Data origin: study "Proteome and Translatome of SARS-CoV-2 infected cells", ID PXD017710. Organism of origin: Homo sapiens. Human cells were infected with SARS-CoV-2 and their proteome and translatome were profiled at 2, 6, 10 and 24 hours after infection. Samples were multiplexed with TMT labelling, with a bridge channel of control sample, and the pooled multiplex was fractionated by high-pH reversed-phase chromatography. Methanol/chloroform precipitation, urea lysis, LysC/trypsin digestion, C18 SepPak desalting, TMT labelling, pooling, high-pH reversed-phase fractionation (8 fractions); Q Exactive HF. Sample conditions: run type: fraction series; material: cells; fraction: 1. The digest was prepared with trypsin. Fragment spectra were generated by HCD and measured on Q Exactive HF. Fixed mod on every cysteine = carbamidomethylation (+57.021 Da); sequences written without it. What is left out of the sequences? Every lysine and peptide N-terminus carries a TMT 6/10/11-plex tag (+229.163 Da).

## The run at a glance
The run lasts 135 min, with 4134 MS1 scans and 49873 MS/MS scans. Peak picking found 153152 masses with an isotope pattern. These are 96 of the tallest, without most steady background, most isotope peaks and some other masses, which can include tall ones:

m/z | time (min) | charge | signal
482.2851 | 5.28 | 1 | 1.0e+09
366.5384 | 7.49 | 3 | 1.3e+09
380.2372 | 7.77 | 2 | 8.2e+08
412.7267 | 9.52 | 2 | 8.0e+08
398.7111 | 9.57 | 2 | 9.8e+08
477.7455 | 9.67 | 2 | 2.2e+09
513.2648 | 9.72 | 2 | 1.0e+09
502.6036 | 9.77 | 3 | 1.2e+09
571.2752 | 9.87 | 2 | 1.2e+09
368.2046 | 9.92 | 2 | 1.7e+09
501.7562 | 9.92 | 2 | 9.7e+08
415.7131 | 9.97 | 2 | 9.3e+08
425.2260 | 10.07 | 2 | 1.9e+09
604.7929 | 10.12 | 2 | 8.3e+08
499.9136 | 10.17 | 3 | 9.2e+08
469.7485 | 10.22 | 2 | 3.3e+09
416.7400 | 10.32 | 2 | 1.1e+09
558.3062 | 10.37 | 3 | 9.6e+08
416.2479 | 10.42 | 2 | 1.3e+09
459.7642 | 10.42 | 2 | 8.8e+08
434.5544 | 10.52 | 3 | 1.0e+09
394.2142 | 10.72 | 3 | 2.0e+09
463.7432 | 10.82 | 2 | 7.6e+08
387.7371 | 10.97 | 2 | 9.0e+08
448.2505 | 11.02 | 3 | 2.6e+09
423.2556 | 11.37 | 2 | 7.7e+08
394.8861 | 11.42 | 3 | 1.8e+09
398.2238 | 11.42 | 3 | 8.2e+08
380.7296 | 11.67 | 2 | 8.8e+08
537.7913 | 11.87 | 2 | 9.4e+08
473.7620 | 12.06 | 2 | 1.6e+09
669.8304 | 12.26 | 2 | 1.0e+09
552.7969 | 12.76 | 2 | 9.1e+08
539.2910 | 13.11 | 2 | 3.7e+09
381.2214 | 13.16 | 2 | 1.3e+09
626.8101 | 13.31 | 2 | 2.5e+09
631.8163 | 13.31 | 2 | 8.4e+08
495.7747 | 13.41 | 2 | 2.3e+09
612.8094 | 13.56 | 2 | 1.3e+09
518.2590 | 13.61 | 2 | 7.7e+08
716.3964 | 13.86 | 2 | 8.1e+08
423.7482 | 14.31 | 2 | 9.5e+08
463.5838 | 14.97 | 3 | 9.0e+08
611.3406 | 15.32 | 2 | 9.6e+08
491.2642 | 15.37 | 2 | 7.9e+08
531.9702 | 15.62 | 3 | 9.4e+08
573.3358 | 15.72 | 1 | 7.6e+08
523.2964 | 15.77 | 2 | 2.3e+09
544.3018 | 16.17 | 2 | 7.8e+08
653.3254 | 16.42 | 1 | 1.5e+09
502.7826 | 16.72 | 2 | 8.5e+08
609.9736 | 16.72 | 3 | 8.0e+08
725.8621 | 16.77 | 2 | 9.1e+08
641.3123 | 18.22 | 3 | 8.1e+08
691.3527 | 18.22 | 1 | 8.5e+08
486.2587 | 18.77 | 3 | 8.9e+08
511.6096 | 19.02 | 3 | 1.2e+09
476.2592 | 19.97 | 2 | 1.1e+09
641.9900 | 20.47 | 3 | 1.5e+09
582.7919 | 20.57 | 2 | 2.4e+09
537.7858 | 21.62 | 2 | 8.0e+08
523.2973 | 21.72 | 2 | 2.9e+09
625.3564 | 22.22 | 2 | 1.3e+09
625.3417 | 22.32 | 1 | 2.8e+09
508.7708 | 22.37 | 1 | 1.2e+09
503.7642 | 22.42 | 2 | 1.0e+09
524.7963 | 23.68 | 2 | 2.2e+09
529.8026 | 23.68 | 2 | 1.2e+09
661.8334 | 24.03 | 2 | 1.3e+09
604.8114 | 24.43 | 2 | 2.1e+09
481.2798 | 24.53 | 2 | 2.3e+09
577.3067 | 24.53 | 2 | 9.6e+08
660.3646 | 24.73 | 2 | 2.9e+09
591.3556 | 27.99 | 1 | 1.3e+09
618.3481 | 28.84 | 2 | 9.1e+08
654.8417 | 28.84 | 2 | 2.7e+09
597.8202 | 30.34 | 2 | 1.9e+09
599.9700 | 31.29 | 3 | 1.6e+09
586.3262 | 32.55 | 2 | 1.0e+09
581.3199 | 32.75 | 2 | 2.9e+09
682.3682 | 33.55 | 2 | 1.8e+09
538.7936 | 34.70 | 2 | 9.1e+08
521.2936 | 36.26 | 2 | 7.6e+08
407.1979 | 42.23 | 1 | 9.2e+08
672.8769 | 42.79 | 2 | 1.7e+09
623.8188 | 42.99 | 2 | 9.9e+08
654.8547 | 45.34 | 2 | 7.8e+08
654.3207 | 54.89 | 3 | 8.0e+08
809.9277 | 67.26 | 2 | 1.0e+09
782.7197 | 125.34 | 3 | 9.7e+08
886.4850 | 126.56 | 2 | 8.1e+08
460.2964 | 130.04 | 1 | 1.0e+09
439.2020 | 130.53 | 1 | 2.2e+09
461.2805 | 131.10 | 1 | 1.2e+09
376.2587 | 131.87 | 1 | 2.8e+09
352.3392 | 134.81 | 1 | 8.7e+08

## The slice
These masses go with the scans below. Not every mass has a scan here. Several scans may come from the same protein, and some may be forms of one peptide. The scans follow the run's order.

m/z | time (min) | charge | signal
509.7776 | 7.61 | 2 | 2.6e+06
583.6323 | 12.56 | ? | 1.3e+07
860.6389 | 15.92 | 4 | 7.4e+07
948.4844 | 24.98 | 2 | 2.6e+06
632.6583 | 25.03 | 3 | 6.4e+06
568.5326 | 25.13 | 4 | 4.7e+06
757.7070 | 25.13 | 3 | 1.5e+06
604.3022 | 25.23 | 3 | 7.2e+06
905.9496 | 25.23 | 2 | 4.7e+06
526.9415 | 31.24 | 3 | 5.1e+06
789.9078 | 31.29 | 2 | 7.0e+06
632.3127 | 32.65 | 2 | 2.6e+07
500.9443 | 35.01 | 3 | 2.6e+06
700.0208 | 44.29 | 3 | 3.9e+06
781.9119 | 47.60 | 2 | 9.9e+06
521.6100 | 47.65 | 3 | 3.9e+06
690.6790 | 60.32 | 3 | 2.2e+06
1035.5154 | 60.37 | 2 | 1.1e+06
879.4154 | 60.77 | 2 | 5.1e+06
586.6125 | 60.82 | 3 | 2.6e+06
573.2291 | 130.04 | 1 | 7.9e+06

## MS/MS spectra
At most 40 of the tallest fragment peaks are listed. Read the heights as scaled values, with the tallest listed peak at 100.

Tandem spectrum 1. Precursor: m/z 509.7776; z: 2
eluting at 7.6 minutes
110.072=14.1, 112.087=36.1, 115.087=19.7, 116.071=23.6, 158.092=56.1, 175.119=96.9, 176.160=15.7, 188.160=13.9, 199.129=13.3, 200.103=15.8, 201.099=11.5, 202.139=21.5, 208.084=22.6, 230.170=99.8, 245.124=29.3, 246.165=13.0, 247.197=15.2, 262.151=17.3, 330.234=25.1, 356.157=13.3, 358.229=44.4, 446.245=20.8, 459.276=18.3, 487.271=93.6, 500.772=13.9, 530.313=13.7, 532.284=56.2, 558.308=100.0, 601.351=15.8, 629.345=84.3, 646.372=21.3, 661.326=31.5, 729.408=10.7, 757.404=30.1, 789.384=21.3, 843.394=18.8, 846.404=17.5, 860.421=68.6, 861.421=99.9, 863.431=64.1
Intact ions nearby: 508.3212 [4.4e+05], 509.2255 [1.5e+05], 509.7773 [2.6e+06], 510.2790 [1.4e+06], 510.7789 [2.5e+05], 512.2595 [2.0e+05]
What each peak is: 175.119 y1, 262.151 y2, 532.284 y5, 661.326 y6, 358.229 b1, 487.271 b2, 558.308 b3, 629.345 b4, 757.404 b5, 158.092 y1-NH3, 245.124 y2-NH3, 330.234 a1, 459.276 a2, 530.313 a3, 601.351 a4, 729.408 a5, 500.772 precursor-H2O++, 200.103 internal AQ, 112.087 imm R-NH3, 230.170 tag ion
Suggested sequence: QEAAQSR
Match confidence: 0.99

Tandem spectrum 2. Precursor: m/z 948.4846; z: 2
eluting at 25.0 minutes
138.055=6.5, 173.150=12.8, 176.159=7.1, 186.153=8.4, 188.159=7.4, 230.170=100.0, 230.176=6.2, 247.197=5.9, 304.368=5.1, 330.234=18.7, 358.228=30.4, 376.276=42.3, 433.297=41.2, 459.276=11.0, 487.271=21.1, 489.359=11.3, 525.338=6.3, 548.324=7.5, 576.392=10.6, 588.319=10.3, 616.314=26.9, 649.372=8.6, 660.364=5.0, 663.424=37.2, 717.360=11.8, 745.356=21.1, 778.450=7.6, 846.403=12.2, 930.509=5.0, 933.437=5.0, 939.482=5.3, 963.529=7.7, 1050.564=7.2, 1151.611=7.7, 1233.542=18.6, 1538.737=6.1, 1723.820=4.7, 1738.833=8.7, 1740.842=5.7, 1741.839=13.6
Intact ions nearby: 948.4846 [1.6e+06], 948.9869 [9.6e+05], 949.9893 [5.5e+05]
What each peak is: 376.276 y1, 489.359 y2, 576.392 y3, 663.424 y4, 778.450 y5, 963.529 y7, 1050.564 y8, 1151.611 y9, 1538.737 y12, 358.228 b1, 487.271 b2, 616.314 b3, 745.356 b4, 846.403 b5, 933.437 b6, 1233.542 b9, 330.234 a1, 459.276 a2, 588.319 a3, 717.360 a4, 939.482 precursor-H2O++, 230.170 tag ion
Suggested sequence: QEEETSGQDSSLK
Match confidence: 0.99

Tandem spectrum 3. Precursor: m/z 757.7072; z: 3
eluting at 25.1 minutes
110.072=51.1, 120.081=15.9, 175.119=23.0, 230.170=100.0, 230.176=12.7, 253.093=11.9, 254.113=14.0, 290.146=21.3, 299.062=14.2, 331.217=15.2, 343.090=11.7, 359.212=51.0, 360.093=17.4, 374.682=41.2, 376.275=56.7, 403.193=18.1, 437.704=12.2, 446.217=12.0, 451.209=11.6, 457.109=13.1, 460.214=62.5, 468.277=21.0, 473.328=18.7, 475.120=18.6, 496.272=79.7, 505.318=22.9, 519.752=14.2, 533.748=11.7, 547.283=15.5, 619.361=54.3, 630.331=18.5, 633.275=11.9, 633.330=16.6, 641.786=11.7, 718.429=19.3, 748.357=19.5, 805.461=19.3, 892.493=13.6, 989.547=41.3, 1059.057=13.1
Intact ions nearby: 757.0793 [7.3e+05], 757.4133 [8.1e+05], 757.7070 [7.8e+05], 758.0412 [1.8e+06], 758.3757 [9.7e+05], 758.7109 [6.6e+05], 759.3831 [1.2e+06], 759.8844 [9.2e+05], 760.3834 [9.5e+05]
What each peak is: 376.275 y1, 505.318 y2, 619.361 y3, 718.429 y4, 805.461 y5, 892.493 y6, 989.547 y7, 359.212 b1, 496.272 b2, 633.330 b3, 748.357 b4, 374.682 b4++, 403.193 b5++, 460.214 b6++, 533.748 b7++, 641.786 b9++, 451.209 b6-H2O++, 633.275 b9-NH3++, 331.217 a1, 468.277 a2, 253.093 internal HN[Deamidated], 110.072 imm H, 120.081 imm F, 230.170 tag ion
Suggested sequence: EHHN[Deamidated]GNFTDPSSVNEK
Match confidence: 0.99

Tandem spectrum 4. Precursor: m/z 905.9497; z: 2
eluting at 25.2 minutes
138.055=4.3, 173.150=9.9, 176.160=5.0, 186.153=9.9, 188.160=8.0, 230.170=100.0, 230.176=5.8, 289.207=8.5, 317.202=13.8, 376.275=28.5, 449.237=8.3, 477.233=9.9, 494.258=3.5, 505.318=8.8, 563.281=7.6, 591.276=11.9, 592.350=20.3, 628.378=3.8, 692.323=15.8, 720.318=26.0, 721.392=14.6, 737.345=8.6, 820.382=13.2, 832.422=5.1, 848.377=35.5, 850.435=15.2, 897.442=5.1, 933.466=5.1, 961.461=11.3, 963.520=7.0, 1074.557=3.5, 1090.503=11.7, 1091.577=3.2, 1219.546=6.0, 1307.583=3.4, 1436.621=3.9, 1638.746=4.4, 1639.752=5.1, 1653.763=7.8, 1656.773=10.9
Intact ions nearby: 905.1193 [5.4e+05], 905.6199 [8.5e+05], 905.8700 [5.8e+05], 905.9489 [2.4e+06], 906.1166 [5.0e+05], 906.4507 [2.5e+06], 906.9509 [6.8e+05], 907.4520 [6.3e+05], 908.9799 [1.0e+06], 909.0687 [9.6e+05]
What each peak is: 376.275 y1, 505.318 y2, 592.350 y3, 721.392 y4, 850.435 y5, 963.520 y6, 1091.577 y7, 317.202 b1, 477.233 b2, 591.276 b3, 720.318 b4, 848.377 b5, 961.461 b6, 1090.503 b7, 1219.546 b8, 832.422 y5-H2O, 1074.557 y7-NH3, 289.207 a1, 449.237 a2, 563.281 a3, 692.323 a4, 820.382 a5, 933.466 a6, 897.442 precursor-NH3++, 230.170 tag ion
Suggested sequence: SCNEQIEESEK
Match confidence: 0.99

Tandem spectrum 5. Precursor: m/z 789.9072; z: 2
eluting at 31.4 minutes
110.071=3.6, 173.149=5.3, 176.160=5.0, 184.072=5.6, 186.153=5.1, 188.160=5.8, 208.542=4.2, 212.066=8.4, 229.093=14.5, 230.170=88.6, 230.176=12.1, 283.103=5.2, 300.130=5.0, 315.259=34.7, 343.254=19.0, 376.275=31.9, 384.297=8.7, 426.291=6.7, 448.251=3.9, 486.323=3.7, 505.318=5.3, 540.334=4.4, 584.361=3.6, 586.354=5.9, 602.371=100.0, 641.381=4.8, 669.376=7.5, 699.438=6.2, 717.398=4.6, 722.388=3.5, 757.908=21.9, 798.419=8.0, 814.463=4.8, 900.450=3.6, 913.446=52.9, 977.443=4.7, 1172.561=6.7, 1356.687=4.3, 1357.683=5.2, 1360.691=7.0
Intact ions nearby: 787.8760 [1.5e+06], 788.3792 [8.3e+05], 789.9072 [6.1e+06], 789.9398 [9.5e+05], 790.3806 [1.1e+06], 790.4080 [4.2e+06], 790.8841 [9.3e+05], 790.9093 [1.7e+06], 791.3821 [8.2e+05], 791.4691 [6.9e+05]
What each peak is: 376.275 y1, 505.318 y2, 602.371 y3, 717.398 y4, 343.254 b1, 977.443 b6, 584.361 y3-H2O, 1172.561 y8-CH4SO, 426.291 b2-CH4SO, 540.334 b3-CH4SO, 669.376 b4-CH4SO, 798.419 b5-CH4SO, 913.446 b6-CH4SO, 315.259 a1, 757.908 precursor-CH4SO++, 230.170 tag ion
Suggested sequence: IM[Oxidation]NEEDPEK
Match confidence: 0.99

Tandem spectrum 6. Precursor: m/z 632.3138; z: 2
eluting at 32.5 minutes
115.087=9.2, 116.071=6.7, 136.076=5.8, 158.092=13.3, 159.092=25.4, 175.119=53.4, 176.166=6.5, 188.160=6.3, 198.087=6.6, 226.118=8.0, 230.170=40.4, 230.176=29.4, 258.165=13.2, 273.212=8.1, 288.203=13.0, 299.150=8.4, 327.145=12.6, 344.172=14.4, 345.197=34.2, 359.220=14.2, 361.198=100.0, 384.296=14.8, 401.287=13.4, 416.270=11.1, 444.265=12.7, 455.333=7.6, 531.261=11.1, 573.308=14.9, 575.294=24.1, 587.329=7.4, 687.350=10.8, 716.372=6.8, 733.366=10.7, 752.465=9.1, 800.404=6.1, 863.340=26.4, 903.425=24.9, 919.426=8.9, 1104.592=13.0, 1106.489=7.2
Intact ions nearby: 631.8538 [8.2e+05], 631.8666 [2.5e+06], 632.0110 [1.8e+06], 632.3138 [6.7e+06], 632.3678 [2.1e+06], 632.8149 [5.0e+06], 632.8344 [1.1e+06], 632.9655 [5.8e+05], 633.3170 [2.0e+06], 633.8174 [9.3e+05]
What each peak is: 175.119 y1, 361.198 y2, 919.426 y7, 345.197 b1, 444.265 b2, 573.308 b3, 687.350 b4, 903.425 b6, 158.092 y1-NH3, 344.172 y2-NH3, 416.270 a2, 159.092 imm W, 230.170 tag ion
Suggested sequence: DVENTDWR
Match confidence: 0.99

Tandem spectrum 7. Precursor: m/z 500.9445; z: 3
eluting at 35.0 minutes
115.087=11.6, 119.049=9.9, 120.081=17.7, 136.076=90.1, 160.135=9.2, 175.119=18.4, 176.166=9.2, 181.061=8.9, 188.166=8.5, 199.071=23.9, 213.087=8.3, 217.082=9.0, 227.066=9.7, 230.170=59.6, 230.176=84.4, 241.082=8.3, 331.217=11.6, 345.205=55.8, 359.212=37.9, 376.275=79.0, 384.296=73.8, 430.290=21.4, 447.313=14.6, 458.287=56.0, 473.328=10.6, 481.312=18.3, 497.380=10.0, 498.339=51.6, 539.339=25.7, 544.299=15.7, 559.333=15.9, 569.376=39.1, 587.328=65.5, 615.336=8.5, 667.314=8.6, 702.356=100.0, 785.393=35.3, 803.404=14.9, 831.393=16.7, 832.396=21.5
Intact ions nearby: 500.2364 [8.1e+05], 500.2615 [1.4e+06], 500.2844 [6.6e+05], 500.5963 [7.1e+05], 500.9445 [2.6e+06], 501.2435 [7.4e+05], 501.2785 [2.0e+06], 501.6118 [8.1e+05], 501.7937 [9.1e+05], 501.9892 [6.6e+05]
What each peak is: -
Suggested sequence: none found

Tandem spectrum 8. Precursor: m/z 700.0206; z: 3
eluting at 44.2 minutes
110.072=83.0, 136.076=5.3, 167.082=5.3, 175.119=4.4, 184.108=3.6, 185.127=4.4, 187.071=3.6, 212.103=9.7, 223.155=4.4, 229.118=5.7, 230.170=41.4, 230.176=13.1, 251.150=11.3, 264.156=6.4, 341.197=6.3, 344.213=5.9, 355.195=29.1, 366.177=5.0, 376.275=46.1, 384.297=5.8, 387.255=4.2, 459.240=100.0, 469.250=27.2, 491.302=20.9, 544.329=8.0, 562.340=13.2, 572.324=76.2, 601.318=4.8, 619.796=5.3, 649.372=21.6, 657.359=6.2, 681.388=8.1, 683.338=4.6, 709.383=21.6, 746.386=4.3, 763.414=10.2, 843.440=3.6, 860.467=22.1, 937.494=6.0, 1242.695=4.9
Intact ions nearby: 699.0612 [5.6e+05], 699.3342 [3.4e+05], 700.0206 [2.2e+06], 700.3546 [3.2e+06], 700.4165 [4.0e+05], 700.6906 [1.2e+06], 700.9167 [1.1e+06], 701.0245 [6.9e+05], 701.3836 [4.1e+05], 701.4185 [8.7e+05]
What each peak is: 376.275 y1, 491.302 y2, 562.340 y3, 649.372 y4, 763.414 y5, 860.467 y6, 344.213 b1, 459.240 b2, 572.324 b3, 709.383 b4, 355.195 b4++, 937.494 b6, 469.250 b6++, 619.796 b9++, 746.386 y5-NH3, 843.440 y6-NH3, 544.329 a3, 681.388 a4, 184.108 internal PN-CO, 187.071 internal DA, 212.103 internal PN, 223.155 internal IH-CO, 229.118 internal DI, 251.150 internal IH, 366.177 internal DIH, 110.072 imm H, 230.170 tag ion
Suggested sequence: NDIHLDADDPNSADK
Match confidence: 0.99

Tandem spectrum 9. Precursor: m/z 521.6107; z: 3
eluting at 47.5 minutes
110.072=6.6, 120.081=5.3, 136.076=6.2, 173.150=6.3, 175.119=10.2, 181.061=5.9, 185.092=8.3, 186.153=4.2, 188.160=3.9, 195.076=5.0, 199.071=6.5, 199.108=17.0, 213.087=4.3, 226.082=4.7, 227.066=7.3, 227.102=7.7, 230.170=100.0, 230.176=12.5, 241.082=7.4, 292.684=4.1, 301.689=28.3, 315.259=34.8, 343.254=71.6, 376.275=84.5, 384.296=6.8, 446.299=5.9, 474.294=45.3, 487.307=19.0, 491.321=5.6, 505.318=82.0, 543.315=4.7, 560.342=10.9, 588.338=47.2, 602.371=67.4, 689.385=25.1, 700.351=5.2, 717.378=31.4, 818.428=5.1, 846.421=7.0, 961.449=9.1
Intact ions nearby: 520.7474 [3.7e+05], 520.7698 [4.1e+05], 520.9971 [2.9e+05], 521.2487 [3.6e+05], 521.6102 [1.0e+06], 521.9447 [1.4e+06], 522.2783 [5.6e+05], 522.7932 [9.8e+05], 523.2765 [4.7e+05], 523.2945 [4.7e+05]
Compared with scan 5, the neutral mass is about 15.99 Da lighter. Shared peaks include that scan's b1, y1, y2 and y3. Moved by the same mass: scan 5's b6 to 961.449.
What each peak is: 376.275 y1, 505.318 y2, 602.371 y3, 301.689 y3++, 343.254 b1, 474.294 b2, 588.338 b3, 717.378 b4, 846.421 b5, 961.449 b6, 487.307 y2-H2O, 292.684 y3-H2O++, 700.351 b4-NH3, 315.259 a1, 446.299 a2, 560.342 a3, 689.385 a4, 818.428 a5, 185.092 internal DP-CO, 199.108 internal PE-CO, 213.087 internal DP, 227.102 internal PE, 230.170 tag ion
Suggested sequence: IMNEEDPEK
Match confidence: 0.99

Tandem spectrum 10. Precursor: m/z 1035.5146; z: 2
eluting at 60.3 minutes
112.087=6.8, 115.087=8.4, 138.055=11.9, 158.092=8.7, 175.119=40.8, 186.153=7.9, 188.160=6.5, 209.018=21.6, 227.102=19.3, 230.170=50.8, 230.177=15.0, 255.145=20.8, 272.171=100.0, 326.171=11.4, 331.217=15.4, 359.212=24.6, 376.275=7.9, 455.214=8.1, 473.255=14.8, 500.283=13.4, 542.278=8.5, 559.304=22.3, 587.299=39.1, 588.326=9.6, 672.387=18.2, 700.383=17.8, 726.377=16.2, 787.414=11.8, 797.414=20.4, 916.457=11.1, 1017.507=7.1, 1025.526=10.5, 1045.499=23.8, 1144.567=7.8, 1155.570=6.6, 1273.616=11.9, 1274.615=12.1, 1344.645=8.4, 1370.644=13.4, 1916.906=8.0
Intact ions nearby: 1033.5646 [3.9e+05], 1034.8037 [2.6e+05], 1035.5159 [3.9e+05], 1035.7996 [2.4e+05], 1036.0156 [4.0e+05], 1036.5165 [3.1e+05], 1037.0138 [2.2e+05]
What each peak is: 175.119 y1, 272.171 y2, 500.283 y4, 726.377 y6, 797.414 y7, 1025.526 y9, 1370.644 y12, 359.212 b1, 473.255 b2, 587.299 b3, 700.383 b4, 787.414 b5, 916.457 b6, 1045.499 b7, 1144.567 b8, 1273.616 b9, 1344.645 b10, 158.092 y1-NH3, 255.145 y2-NH3, 455.214 y8-NH3++, 331.217 a1, 559.304 a3, 672.387 a4, 1017.507 a7, 227.102 internal PE, 326.171 internal PEV, 112.087 imm R-NH3, 230.170 tag ion, 1274.615 b9 13C
Suggested sequence: ENNISEEVEAPEVEPR
Match confidence: 0.99

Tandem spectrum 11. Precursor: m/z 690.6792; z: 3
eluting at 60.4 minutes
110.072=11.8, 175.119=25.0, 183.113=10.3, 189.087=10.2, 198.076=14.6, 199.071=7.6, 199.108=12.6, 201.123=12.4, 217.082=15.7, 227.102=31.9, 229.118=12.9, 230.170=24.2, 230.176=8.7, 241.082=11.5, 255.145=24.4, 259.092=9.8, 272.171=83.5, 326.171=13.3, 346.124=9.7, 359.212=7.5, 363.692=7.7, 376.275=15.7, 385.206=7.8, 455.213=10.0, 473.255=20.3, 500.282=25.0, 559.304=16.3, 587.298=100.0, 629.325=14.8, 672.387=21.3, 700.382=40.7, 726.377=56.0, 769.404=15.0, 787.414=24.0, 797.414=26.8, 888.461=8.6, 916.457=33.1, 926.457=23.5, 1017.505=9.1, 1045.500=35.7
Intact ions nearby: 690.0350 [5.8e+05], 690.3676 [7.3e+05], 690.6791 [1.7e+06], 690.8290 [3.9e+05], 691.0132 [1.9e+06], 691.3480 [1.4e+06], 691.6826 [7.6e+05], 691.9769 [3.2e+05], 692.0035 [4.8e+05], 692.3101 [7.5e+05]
The same neutral mass as scan 10, in a different charge state and at about the same time. Recurring here: that scan's b5, b6, b7, y1, y2, y4, y6 and y7.
What each peak is: 175.119 y1, 272.171 y2, 500.282 y4, 629.325 y5, 726.377 y6, 363.692 y6++, 797.414 y7, 926.457 y8, 359.212 b1, 473.255 b2, 587.298 b3, 700.382 b4, 787.414 b5, 916.457 b6, 1045.500 b7, 255.145 y2-NH3, 769.404 b5-H2O, 559.304 a3, 672.387 a4, 888.461 a6, 1017.505 a7, 183.113 internal IS-H2O, 189.087 internal SE-CO, 199.071 internal SE-H2O, 199.108 internal PE-CO, 201.123 internal IS, 217.082 internal SE, 227.102 internal PE, 229.118 internal EV, 241.082 internal EE-H2O, 259.092 internal EE, 326.171 internal PEV, 346.124 internal SEE, 455.213 internal PEVE, 230.170 tag ion
Suggested sequence: ENNISEEVEAPEVEPR
Match confidence: 0.99

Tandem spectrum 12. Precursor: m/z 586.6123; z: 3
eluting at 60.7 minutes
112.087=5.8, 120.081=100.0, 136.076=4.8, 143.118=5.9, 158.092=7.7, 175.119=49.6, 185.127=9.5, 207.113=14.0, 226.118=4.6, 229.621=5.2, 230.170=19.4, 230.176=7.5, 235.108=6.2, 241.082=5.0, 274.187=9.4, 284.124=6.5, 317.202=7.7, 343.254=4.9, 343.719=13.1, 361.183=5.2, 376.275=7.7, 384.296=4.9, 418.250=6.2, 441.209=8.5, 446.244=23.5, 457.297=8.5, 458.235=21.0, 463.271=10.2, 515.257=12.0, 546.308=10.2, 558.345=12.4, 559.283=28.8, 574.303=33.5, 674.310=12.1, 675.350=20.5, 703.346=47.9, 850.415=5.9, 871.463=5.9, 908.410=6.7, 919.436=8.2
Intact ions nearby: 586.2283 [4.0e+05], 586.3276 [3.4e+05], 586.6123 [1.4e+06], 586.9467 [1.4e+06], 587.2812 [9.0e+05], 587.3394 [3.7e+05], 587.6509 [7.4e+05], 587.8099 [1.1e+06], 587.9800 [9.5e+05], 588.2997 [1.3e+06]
What each peak is: 175.119 y1, 361.183 y3, 458.235 y4, 229.621 y4++, 559.283 y5, 674.310 y6, 908.410 y8, 317.202 b1, 446.244 b2, 574.303 b3, 703.346 b4, 850.415 b5, 158.092 y1-NH3, 441.209 y4-NH3, 919.436 b6-H2O, 418.250 a2, 546.308 a3, 675.350 a4, 207.113 internal FS-CO, 235.108 internal FS, 284.124 internal PAD, 112.087 imm R-NH3, 120.081 imm F, 230.170 tag ion
Suggested sequence: SEQEFSFDTPADR
Match confidence: 0.99

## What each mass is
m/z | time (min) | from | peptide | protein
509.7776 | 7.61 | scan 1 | QEAAQSR | CCDC47
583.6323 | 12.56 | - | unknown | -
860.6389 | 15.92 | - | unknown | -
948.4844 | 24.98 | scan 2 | QEEETSGQDSSLK | SCAF11
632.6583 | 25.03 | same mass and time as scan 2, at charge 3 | QEEETSGQDSSLK | SCAF11
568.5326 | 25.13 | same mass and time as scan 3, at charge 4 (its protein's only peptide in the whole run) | EHHN[Deamidated]GNFTDPSSVNEK | VMP1 (rests on one peptide)
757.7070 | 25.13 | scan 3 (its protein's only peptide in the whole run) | EHHN[Deamidated]GNFTDPSSVNEK | VMP1 (rests on one peptide)
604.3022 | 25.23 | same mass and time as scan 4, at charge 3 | SCNEQIEESEK | SCAF11
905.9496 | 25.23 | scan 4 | SCNEQIEESEK | SCAF11
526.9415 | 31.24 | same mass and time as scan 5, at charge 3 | IM[Oxidation]NEEDPEK | CCDC47
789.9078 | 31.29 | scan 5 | IM[Oxidation]NEEDPEK | CCDC47
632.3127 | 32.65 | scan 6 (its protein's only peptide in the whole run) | DVENTDWR | SPINT1 (rests on one peptide)
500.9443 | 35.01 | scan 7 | unknown | -
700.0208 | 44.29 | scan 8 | NDIHLDADDPNSADK | SCAF11
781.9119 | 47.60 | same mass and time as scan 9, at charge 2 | IMNEEDPEK | CCDC47
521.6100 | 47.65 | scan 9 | IMNEEDPEK | CCDC47
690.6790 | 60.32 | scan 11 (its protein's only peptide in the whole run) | ENNISEEVEAPEVEPR | PCIF1 (rests on one peptide)
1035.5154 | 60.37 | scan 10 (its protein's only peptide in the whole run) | ENNISEEVEAPEVEPR | PCIF1 (rests on one peptide)
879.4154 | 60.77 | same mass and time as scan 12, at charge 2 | SEQEFSFDTPADR | SCAF11
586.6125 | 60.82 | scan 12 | SEQEFSFDTPADR | SCAF11
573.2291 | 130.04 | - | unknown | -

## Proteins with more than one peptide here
- Scans 1, 5 and 9: 2 peptides of PAT complex subunit CCDC47 (CCDC47, Q96A33). These scans cover residues 426-432 and 444-452 of its 483 residues.
- Scans 2, 4, 8 and 12: 4 peptides of Protein SCAF11 (SCAF11, Q99590). These scans cover residues 449-459, 1001-1015, 1127-1139 and 1179-1191 of its 1463 residues.